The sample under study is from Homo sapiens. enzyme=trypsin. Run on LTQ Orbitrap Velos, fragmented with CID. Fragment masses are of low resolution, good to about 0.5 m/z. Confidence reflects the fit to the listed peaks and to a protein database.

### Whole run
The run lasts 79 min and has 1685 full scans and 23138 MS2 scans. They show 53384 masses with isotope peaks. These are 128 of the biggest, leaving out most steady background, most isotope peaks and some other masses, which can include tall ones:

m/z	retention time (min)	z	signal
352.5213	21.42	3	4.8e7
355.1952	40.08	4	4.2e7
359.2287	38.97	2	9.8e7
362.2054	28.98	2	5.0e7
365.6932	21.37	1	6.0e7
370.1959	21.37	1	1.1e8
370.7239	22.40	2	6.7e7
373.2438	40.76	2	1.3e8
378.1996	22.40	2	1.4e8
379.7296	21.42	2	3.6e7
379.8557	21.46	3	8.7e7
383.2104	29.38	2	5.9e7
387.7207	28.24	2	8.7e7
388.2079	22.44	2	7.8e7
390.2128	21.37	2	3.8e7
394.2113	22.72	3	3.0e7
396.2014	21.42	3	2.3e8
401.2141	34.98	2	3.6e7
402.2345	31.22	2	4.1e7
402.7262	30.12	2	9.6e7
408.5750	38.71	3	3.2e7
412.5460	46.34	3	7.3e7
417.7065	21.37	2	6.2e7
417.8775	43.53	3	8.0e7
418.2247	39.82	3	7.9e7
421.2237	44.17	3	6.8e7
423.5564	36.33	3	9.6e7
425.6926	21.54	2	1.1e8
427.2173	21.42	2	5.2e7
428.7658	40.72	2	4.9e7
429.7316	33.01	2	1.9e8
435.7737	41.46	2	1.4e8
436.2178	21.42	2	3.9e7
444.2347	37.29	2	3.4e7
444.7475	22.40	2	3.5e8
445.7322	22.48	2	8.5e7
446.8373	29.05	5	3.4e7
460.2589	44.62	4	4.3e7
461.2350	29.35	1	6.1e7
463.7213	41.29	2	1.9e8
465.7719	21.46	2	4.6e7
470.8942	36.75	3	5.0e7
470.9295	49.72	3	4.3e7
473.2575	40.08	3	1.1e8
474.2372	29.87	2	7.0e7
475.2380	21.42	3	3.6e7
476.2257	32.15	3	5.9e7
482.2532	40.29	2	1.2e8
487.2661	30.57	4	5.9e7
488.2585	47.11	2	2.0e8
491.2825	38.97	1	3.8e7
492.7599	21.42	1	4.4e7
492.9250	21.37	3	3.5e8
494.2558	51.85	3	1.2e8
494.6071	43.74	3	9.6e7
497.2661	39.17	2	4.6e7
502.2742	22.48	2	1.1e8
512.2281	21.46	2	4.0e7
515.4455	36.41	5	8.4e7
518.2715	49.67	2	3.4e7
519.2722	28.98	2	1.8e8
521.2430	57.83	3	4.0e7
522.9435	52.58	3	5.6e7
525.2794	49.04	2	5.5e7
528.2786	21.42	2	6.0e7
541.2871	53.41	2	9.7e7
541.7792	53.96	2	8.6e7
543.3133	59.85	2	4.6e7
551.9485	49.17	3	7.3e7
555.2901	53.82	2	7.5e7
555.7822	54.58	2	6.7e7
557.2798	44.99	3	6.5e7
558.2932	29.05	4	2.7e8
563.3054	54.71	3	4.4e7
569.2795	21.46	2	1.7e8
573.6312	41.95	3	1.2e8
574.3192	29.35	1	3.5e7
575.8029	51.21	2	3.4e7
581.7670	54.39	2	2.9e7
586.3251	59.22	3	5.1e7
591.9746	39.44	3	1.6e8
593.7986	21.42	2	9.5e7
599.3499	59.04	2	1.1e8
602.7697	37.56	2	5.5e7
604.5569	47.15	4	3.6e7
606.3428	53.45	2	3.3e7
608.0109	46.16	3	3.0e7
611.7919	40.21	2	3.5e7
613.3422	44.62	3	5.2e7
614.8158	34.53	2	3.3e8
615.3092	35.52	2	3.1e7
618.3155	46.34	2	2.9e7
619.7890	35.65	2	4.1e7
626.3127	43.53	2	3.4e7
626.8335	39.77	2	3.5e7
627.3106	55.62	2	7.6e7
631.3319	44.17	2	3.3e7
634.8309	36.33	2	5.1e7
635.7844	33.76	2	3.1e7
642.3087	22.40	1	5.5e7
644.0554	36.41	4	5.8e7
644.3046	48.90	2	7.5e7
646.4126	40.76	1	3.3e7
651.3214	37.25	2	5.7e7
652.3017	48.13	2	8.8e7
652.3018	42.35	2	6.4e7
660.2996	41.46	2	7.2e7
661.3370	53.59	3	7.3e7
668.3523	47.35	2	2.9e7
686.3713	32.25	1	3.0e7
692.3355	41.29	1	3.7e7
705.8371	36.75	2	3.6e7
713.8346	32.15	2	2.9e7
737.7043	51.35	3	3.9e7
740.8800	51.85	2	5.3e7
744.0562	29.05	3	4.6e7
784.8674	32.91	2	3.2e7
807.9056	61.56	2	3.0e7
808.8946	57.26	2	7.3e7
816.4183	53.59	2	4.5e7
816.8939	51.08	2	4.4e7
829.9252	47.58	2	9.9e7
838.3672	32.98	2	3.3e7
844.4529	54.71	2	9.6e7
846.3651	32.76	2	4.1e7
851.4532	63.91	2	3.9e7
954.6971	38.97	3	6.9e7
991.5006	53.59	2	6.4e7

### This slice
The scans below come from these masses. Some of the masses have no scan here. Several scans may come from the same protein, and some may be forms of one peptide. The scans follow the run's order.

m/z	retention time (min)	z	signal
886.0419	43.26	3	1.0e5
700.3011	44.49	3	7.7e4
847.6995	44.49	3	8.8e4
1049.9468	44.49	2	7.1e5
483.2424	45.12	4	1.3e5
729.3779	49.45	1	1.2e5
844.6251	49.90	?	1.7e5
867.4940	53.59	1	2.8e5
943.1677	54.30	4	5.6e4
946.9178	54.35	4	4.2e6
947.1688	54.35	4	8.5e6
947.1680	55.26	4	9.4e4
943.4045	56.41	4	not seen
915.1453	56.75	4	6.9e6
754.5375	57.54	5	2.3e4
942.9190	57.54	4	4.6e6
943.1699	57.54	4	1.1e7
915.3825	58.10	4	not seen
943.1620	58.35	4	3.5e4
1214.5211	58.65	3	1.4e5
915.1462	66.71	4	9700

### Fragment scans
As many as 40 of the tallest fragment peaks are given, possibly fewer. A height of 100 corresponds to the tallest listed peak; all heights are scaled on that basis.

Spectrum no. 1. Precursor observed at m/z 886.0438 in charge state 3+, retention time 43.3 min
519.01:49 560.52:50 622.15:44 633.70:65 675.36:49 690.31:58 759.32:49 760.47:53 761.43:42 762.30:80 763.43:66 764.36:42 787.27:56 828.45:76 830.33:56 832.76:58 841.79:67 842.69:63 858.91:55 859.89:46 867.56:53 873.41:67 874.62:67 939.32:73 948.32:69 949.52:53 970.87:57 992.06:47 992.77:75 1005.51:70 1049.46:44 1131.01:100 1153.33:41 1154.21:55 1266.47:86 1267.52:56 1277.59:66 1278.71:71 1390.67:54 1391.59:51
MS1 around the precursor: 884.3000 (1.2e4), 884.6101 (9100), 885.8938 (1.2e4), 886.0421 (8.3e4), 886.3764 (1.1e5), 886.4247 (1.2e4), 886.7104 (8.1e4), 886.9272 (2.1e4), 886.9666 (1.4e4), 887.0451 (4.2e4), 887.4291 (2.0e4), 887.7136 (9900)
Best match: KTGDEEVNQEFINM[+15.9949]NESDAHAFD
Confidence: 99%
Source protein: Myeloid leukemia factor 1 (MLF1, P58340)
Identified fragments:
y11 2+ 633.70
y6 675.36
y12 2+ 690.31
b7 759.32
y7 762.30
y14 2+ 828.45
b8 873.41
b16 2+ 948.32
y9 1005.51
b20 2+ 1153.33
y11 1266.47
y11 isotope 1267.52
b11 1277.59
b12 1390.67
b12 isotope 1391.59

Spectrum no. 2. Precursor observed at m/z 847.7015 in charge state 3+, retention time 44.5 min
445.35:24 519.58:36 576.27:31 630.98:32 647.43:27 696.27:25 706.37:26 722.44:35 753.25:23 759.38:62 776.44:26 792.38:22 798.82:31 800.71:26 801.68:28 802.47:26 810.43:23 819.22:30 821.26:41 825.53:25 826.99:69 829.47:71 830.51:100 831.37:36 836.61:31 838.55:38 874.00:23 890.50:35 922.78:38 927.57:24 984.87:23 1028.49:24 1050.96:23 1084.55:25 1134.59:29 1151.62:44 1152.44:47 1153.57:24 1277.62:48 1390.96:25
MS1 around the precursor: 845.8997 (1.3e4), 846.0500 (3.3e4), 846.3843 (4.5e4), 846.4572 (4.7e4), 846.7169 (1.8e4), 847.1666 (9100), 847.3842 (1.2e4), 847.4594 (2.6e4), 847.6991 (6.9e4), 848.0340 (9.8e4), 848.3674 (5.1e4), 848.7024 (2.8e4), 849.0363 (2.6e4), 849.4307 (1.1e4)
Relative to scan 1, the neutral mass is about 115.03 Da lighter. Shared peaks include scan 1's b7 and b11. Moved by the same mass, divided by the ion's charge: scan 1's y7 to 647.43 (y6 here), y9 to 890.50 (y8 here), y11 to 1151.62 (y10 here), y11 2+ to 576.27 (y10 2+ here).
Best match: KTGDEEVNQEFINM[+15.9949]NESDAHAF
Confidence: 90%
Source protein: Myeloid leukemia factor 1 (MLF1, P58340)
Identified fragments:
y4 445.35
y9 2+ 519.58
y10 2+ 576.27
y6 647.43
b12 2+ 696.27
y12 2+ 706.37
b13 2+ 753.25
b7 759.38
y7 776.44
y8 890.50
b19 2+ 1084.55
y10-NH3 1134.59
y10 1151.62
b11 1277.62

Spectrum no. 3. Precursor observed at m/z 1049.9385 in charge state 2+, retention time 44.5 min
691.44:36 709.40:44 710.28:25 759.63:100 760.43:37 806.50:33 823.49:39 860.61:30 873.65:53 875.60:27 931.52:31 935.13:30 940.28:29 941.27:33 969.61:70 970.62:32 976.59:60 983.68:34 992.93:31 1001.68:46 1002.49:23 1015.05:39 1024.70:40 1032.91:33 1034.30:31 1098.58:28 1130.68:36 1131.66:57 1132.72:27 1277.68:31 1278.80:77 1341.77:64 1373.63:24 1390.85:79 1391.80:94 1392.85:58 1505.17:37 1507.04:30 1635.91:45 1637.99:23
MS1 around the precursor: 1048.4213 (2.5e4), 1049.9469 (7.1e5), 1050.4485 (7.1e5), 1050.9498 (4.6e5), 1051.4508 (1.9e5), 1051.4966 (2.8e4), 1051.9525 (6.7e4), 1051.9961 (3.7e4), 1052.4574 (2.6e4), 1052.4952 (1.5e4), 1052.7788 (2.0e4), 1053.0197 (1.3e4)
Compared with scan 2, this peptide measures about 442.22 Da lighter. The two peak together, so the shorter may have broken off the longer in the ion source. Shared peaks include scan 2's b7 and b11. Shifted by that mass: that scan's y10 to 709.40 (y6 here).
Best match: KTGDEEVNQEFINMNESD
Confidence: 99%
Source protein: Myeloid leukemia factor 1 (MLF1, P58340)
Identified fragments:
y6 709.40
y6 isotope 710.28
b7 759.63
b7 isotope 760.43
b8 873.65
b15 2+ 875.60
b16 2+ 940.28
y8 969.61
y8 isotope 970.62
b9-H2O or b17 2+ 983.68
b9 1001.68
b9 isotope 1002.49
y9 1098.58
b10 1130.68
b11 1277.68
b12 1390.85
b14 1635.91

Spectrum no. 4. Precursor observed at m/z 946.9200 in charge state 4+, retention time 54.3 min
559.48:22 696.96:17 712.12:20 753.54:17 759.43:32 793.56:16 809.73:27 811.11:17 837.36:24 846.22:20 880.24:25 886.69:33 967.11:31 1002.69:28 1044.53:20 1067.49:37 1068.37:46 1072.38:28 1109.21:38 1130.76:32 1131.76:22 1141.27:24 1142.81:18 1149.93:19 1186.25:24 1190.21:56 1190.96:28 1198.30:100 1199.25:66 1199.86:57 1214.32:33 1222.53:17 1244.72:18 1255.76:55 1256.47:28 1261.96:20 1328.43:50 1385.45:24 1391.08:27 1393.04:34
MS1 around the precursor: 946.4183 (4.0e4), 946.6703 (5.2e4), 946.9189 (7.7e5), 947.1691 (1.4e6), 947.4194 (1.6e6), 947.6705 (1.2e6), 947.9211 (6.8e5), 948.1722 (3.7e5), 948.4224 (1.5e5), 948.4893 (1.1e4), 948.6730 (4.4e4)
Against scan 1, this peptide measures about 1128.54 Da heavier. The peaks in common include scan 1's b7 and b12. Shifted by that mass, divided by the ion's charge: that scan's y11 2+ to 1198.30 (y20 2+ here), y14 2+ to 1393.04 (y23 2+ here).
Best match: KTGDEEVNQEFINM[+15.9949]NESDAHAFDEEWQSEVLK
Confidence: 90%
Source protein: Myeloid leukemia factor 1 (MLF1, P58340)
Identified fragments:
b7 759.43
y13 2+ 809.73
y18 2+ 1067.49
b10 1130.76
b10 isotope 1131.76
y19 2+ 1141.27
y30 3+ 1186.25
y20 2+ 1198.30
y10-H2O 1244.72
y22 2+ 1328.43
b12 1391.08
y23 2+ 1393.04

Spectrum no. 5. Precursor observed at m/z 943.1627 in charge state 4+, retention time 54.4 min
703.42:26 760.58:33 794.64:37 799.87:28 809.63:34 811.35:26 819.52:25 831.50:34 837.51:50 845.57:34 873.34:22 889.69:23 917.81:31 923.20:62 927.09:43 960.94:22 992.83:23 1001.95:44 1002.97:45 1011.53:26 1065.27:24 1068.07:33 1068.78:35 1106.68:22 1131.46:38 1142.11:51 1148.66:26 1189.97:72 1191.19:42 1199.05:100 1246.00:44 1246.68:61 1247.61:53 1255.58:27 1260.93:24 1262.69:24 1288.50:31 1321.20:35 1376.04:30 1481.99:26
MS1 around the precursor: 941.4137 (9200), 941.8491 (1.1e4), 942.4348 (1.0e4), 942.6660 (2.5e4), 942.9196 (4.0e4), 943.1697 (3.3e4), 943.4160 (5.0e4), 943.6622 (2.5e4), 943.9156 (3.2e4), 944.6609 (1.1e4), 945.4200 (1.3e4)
Best match: KTGDEEVNQEFINMNESDAHAFDEEWQSEVLK selected as M+1
Confidence: 50%
Not ruled out: KTGDEEVNQ[+0.9840]EFINMNESDAHAFDEEWQSEVLK 20%; KTGDEEVN[+0.9840]QEFINMNESDAHAFDEEWQSEVLK 10%
Source protein: Myeloid leukemia factor 1 (MLF1, P58340), if the peptide is right
Identified fragments (first sequence):
y6 703.42
y21 3+ 831.50
b8 873.34
y7 889.69
b25 3+ 960.94
y20 2+ 1189.97
y21 2+ 1246.68
y10 1262.69
b24 2+ 1376.04

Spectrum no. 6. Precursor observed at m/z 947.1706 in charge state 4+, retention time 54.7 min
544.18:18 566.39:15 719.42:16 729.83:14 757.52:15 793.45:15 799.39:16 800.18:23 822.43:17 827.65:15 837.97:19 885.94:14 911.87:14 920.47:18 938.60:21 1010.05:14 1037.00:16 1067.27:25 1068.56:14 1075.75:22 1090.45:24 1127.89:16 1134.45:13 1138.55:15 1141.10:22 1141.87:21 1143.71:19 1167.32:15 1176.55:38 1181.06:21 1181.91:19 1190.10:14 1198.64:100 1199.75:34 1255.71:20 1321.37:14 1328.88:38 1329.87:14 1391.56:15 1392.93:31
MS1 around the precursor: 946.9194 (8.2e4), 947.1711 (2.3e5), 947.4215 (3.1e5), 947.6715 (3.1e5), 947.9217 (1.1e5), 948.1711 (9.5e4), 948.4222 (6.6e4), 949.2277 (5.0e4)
Best match: KTGDEEVNQEFIN[+0.9840]M[+15.9949]NESDAHAFDEEWQSEVLK
Confidence: 15%
Not ruled out: KTGDEEVNQEFINM[+15.9949]NESDAHAFDEEWQSEVLK selected as M+1 15%; KTGDEEVNQEFINM[+15.9949]N[+0.9840]ESDAHAFDEEWQSEVLK 5%
Source protein: Myeloid leukemia factor 1 (MLF1, P58340), if the peptide is right
Identified fragments (first sequence):
y19 2+ 1141.10
y29 3+ 1167.32
b30 3+ 1176.55
y20 2+ 1198.64
y22 2+ 1328.88
y11-H2O 1391.56
y23 2+ 1392.93

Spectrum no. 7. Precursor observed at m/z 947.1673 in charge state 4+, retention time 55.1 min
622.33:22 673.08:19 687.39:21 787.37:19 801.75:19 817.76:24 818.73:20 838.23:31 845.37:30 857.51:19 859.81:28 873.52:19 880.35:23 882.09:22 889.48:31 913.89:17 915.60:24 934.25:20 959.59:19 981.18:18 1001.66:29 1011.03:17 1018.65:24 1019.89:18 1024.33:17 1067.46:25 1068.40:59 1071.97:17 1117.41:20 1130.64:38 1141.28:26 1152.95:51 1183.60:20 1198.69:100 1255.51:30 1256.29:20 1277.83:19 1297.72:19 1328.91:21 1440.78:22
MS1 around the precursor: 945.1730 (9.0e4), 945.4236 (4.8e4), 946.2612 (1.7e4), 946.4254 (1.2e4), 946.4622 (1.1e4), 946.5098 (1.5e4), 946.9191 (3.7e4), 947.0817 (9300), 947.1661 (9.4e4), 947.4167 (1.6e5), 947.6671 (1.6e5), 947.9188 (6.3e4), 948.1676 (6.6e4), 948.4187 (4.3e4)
Best match: KTGDEEVNQEFINM[+15.9949]NESDAHAFDEEWQSEVLK selected as M+1
Confidence: 65%
Not ruled out: KTGDEEVNQEFIN[+0.9840]M[+15.9949]NESDAHAFDEEWQSEVLK 10%; KTGDEEVNQEFINM[+15.9949]N[+0.9840]ESDAHAFDEEWQSEVLK 5%
Source protein: Myeloid leukemia factor 1 (MLF1, P58340)
Identified fragments (first sequence):
b8 873.52
y7 889.48
y8 1018.65
y18 2+ 1067.46
b10 1130.64
y19 2+ 1141.28
b20 2+ 1152.95
b11 1277.83

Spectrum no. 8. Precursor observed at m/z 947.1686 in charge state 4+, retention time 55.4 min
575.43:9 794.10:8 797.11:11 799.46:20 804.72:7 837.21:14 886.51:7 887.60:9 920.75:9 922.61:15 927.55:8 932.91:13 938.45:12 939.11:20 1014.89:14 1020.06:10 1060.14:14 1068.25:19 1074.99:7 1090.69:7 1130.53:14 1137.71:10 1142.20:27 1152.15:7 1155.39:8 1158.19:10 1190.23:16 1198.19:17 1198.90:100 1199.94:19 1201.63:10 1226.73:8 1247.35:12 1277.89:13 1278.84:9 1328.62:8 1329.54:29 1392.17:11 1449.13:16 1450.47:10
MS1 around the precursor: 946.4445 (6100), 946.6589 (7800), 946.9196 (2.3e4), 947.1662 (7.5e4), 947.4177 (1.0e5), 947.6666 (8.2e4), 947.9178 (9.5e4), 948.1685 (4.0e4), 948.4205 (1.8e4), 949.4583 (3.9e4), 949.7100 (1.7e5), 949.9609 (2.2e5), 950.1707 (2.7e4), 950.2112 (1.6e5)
Best match: KTGDEEVNQEFINM[+15.9949]NESDAHAFDEEWQSEVLK selected as M+1
Confidence: 20%
Not ruled out: KTGDEEVNQEFINM[+15.9949]N[+0.9840]ESDAHAFDEEWQSEVLK 15%; KTGDEEVNQEFIN[+0.9840]M[+15.9949]NESDAHAFDEEWQSEVLK 10%
Source protein: Myeloid leukemia factor 1 (MLF1, P58340), if the peptide is right
Identified fragments (first sequence):
y5 575.43
b16-H2O 2+ 939.11
b10 1130.53
y20 2+ 1198.19

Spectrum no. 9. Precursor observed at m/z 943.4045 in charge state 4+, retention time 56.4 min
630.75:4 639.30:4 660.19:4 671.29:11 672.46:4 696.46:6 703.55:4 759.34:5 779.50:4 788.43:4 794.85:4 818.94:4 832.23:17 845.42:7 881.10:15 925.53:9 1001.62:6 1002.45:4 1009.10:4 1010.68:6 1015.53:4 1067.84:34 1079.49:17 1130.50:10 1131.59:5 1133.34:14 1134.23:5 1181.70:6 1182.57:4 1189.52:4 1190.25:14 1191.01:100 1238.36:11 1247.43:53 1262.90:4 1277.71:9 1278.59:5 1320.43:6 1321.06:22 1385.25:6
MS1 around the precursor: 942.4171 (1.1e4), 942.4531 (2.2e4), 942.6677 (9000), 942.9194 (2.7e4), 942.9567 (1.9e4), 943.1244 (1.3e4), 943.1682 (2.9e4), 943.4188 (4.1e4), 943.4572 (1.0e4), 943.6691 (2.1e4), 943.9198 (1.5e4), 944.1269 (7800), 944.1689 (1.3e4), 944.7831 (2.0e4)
Best match: KTGDEEVNQEFIN[+0.9840]MN[+0.9840]ESDAHAFDEEWQSEVLK
Confidence: 45%
Not ruled out: KTGDEEVN[+0.9840]QEFINMN[+0.9840]ESDAHAFDEEWQSEVLK 15%; KTGDEEVNQEFIN[+0.9840]MNESDAHAFDEEWQ[+0.9840]SEVLK 10%; KTGDEEVNQ[+0.9840]EFINMN[+0.9840]ESDAHAFDEEWQSEVLK 10%
Same sequence; the site is what is uncertain.
Source protein: Myeloid leukemia factor 1 (MLF1, P58340), if the peptide is right
Identified fragments (first sequence):
b6 660.19
y6 703.55
b7 759.34
b14 2+ 818.94
y21 3+ 832.23
y22 3+ 881.10
y17 2+ 1010.68
y18 2+ 1067.84
b10 1130.50
b10 isotope 1131.59
y19 2+ 1133.34
b21 2+ 1181.70
y20 2+ 1191.01
y21 2+ 1247.43
b11 1277.71
b11 isotope 1278.59
y22 2+ 1321.06

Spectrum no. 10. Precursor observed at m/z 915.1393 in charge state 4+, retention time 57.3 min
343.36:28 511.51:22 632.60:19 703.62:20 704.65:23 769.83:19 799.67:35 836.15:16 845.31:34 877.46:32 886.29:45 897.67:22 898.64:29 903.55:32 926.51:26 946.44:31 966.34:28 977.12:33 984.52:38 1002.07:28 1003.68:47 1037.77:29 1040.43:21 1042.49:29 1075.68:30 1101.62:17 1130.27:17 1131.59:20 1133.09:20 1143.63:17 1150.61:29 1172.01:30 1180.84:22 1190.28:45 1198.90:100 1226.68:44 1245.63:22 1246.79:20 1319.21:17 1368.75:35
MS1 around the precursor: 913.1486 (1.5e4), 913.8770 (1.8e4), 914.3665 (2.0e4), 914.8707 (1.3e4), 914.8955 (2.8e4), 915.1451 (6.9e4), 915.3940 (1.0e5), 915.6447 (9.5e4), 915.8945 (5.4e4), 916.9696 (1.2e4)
Best match: unidentified

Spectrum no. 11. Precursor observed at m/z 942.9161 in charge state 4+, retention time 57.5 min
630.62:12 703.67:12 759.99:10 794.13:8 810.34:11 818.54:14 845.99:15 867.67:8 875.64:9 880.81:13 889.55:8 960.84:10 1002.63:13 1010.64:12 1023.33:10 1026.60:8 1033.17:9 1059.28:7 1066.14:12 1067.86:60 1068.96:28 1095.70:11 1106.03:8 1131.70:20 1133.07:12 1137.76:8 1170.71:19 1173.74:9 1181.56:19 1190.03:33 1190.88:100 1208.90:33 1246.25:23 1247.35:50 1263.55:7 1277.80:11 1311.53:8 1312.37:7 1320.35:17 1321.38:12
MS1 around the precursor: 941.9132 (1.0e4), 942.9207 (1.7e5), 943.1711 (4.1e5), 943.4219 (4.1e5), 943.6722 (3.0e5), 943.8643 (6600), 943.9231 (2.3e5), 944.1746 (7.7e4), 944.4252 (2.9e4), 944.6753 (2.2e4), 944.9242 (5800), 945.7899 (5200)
Against scan 4, this peptide measures about 16.02 Da lighter. Recurring here: scan 4's y18 2+. Shifted by that mass, divided by the ion's charge: scan 4's y19 2+ to 1133.07, y20 2+ to 1190.03, y22 2+ to 1320.35.
Best match: KTGDEEVNQEFINMNESDAHAFDEEWQSEVLK
Confidence: 90%
Source protein: Myeloid leukemia factor 1 (MLF1, P58340)
Identified fragments:
b14 2+ 818.54
b15 2+ 875.64
y7 889.55
y17 2+ 1010.64
y18 2+ 1067.86
y19 2+ 1133.07
b29 3+ 1137.76
b30 3+ 1170.71
y20 2+ 1190.03
y22 2+ 1320.35

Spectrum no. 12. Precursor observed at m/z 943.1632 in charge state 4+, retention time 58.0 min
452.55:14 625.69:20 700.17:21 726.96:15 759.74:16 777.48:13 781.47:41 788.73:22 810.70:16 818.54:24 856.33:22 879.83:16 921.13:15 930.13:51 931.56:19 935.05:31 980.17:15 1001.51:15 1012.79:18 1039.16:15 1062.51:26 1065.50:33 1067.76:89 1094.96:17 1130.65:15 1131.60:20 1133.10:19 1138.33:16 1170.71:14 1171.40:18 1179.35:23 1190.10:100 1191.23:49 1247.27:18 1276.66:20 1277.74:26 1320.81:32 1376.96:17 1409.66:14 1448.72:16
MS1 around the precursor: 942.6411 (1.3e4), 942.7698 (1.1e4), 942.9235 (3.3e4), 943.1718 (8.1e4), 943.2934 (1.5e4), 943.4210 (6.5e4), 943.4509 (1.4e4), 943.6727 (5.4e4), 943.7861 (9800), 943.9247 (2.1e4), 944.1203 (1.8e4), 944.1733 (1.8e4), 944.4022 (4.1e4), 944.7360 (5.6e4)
Best match: KTGDEEVNQEFINMNESDAHAFDEEWQSEVLK selected as M+1
Confidence: 60%
Not ruled out: KTGDEEVNQEFIN[+0.9840]MNESDAHAFDEEWQSEVLK 10%; KTGDEEVNQEFINMN[+0.9840]ESDAHAFDEEWQSEVLK 10%
Source protein: Myeloid leukemia factor 1 (MLF1, P58340), if the peptide is right
Identified fragments (first sequence):
b14 2+ 818.54
b8-NH3 856.33
b9 or y8-NH3 1001.51
b27 3+ 1065.50
y18 2+ 1067.76
b10 or y9-NH3 1130.65
y19 2+ 1133.10
b30 3+ 1170.71
y20 2+ 1190.10
b11 1277.74
y11 1409.66
y24 2+ 1448.72

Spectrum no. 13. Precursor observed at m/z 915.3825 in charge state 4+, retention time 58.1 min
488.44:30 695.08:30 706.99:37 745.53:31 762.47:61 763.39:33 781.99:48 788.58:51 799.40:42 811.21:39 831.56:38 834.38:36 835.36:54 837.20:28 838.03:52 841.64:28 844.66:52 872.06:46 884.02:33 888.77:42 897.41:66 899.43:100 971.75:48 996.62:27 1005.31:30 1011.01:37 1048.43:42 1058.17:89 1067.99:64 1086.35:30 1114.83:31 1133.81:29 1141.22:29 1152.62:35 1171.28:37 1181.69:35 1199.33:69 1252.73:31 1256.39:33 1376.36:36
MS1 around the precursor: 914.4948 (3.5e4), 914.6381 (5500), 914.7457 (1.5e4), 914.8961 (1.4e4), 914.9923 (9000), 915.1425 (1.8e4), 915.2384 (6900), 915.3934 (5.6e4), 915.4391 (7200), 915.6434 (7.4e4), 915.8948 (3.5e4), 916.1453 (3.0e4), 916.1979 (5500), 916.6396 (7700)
Best match: TGDEEVNQEFIN[+0.9840]M[+15.9949]N[+0.9840]ESDAHAFDEEWQSEVLK
Confidence: 15%
Not ruled out: TGDEEVNQEFIN[+0.9840]M[+15.9949]NESDAHAFDEEWQ[+0.9840]SEVLK 15%; TGDEEVNQEFINM[+15.9949]N[+0.9840]ESDAHAFDEEWQSEVLK selected as M+1 10%; TGDEEVNQ[+0.9840]EFINM[+15.9949]N[+0.9840]ESDAHAFDEEWQSEVLK 5%
Source protein: Myeloid leukemia factor 1 (MLF1, P58340), if the peptide is right
Identified fragments (first sequence):
y4 488.44
y18 2+ 1067.99
y27 3+ 1086.35
y19 2+ 1141.22
y20 2+ or b21 2+ 1199.33
b22 2+ 1256.39

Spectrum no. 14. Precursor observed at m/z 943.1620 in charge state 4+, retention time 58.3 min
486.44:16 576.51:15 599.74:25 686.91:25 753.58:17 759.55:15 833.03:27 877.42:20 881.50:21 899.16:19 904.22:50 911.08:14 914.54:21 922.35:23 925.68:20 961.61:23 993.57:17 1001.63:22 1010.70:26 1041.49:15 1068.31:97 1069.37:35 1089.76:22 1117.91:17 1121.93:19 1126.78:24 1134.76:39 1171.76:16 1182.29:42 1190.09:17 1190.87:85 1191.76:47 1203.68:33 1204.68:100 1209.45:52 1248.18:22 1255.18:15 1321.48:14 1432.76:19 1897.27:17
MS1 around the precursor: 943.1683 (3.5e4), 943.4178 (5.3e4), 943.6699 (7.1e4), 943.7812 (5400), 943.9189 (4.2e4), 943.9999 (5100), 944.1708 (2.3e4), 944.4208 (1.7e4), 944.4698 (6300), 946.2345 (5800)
Best match: KTGDEEVNQEFINMN[+0.9840]ESDAHAFDEEWQSEVLK
Confidence: 15%
Not ruled out: KTGDEEVNQEFIN[+0.9840]MNESDAHAFDEEWQSEVLK 10%; KTGDEEVN[+0.9840]QEFINMNESDAHAFDEEWQSEVLK 10%; KTGDEEVNQ[+0.9840]EFINMNESDAHAFDEEWQSEVLK 5%
Same sequence; the site is what is uncertain.
Source protein: Myeloid leukemia factor 1 (MLF1, P58340), if the peptide is right
Identified fragments (first sequence):
b7 759.55
y17 2+ 1010.70
b18 2+ 1041.49
y18 2+ 1068.31
y20 2+ 1190.87

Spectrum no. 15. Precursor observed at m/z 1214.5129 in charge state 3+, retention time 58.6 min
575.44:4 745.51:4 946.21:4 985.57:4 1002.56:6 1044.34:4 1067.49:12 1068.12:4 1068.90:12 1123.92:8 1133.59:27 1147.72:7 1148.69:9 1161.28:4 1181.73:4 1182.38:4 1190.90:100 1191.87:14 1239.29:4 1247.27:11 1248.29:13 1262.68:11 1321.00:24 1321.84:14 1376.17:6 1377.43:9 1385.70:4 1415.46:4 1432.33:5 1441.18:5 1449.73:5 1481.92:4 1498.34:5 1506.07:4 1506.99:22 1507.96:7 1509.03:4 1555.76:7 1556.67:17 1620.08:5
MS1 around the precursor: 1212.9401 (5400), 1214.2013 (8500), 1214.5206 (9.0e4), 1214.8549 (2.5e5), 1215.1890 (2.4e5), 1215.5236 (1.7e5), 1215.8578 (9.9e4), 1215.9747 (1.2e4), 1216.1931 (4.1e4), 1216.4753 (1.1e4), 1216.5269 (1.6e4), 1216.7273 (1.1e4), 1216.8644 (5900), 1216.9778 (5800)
Best match: TGDEEVNQEFINMN[+0.9840]ESDAHAFDEEWQSEVLK
Confidence: 35%
Not ruled out: TGDEEVNQEFINMNESDAHAFDEEWQ[+0.9840]SEVLK 20%; TGDEEVNQEFIN[+0.9840]MNESDAHAFDEEWQSEVLK 15%
Same sequence; the site is what is uncertain.
Source protein: Myeloid leukemia factor 1 (MLF1, P58340), if the peptide is right
Identified fragments (first sequence):
y5 575.44
b7 745.51
y16 2+ 946.21
b9-NH3 985.57
b9 1002.56
y18 2+ 1068.12
y19 2+ 1133.59
y9 1147.72
y20 2+ or b21 2+ 1190.90
y21 2+ 1247.27
b22 2+ 1248.29
y10 or b11 1262.68
y22 2+ 1321.00
b24 2+ 1377.43
y26 2+ 1555.76

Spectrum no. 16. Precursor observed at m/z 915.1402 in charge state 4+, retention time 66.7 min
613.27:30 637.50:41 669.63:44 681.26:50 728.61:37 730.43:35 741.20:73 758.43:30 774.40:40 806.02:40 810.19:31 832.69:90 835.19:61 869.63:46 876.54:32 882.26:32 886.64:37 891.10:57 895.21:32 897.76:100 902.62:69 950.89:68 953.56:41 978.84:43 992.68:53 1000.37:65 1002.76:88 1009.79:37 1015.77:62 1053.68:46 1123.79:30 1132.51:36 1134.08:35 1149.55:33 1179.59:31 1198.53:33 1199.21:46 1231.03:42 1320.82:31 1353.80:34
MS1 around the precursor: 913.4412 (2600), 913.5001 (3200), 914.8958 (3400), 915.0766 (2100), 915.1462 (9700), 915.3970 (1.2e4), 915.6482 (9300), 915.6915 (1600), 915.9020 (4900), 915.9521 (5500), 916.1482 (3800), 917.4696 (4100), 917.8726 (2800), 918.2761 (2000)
Best match: TGDEEVNQEFIN[+0.9840]M[+15.9949]NESDAHAFDEEWQSEVLK
Confidence: 20%
Not ruled out: TGDEEVNQEFINM[+15.9949]N[+0.9840]ESDAHAFDEEWQSEVLK 15%; TGDEEVNQEFINM[+15.9949]NESDAHAFDEEWQ[+0.9840]SEVLK 10%; TGDEEVNQEFINM[+15.9949]NESDAHAFDEEWQSEVLK selected as M+1 5%
Source protein: Myeloid leukemia factor 1 (MLF1, P58340), if the peptide is right
Identified fragments (first sequence):
b6-H2O 613.27
y15 2+ 902.62
b10 1149.55
y20 2+ or b21 2+ 1198.53
b23 2+ 1320.82

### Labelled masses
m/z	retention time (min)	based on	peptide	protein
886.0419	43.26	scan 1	KTGDEEVNQEFINM[+15.9949]NESDAHAFD	MLF1
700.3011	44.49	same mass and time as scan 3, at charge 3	KTGDEEVNQEFINMNESD	MLF1
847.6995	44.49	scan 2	KTGDEEVNQEFINM[+15.9949]NESDAHAF	MLF1
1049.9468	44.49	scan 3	KTGDEEVNQEFINMNESD	MLF1
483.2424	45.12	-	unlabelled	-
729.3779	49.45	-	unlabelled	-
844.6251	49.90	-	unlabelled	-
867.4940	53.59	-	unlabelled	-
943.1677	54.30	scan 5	KTGDEEVNQEFINMNESDAHAFDEEWQSEVLK selected as M+1 (uncertain)	MLF1, if the peptide is right
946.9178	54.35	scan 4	KTGDEEVNQEFINM[+15.9949]NESDAHAFDEEWQSEVLK	MLF1
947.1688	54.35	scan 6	KTGDEEVNQEFIN[+0.9840]M[+15.9949]NESDAHAFDEEWQSEVLK (only a guess)	MLF1, if the peptide is right
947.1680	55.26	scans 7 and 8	KTGDEEVNQEFINM[+15.9949]NESDAHAFDEEWQSEVLK selected as M+1 (modification uncertain)	MLF1
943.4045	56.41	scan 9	KTGDEEVNQEFIN[+0.9840]MN[+0.9840]ESDAHAFDEEWQSEVLK (only a guess)	MLF1, if the peptide is right
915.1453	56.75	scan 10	unlabelled	-
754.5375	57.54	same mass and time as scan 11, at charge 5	KTGDEEVNQEFINMNESDAHAFDEEWQSEVLK	MLF1
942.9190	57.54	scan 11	KTGDEEVNQEFINMNESDAHAFDEEWQSEVLK	MLF1
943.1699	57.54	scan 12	KTGDEEVNQEFINMNESDAHAFDEEWQSEVLK selected as M+1 (uncertain)	MLF1, if the peptide is right
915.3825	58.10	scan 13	TGDEEVNQEFIN[+0.9840]M[+15.9949]N[+0.9840]ESDAHAFDEEWQSEVLK (only a guess)	MLF1, if the peptide is right
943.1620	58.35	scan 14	KTGDEEVNQEFINMN[+0.9840]ESDAHAFDEEWQSEVLK (only a guess)	MLF1, if the peptide is right
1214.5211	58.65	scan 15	TGDEEVNQEFINMN[+0.9840]ESDAHAFDEEWQSEVLK (only a guess)	MLF1, if the peptide is right
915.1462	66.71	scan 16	TGDEEVNQEFIN[+0.9840]M[+15.9949]NESDAHAFDEEWQSEVLK (only a guess)	MLF1, if the peptide is right

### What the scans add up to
- Scans 1, 2, 3, 4, 7 and 11: 4 peptides of Myeloid leukemia factor 1 (MLF1, P58340). These scans cover residues 174-205 of its 268 residues. Scans 5, 6, 8, 9, 12, 13, 14, 15 and 16 may belong here too.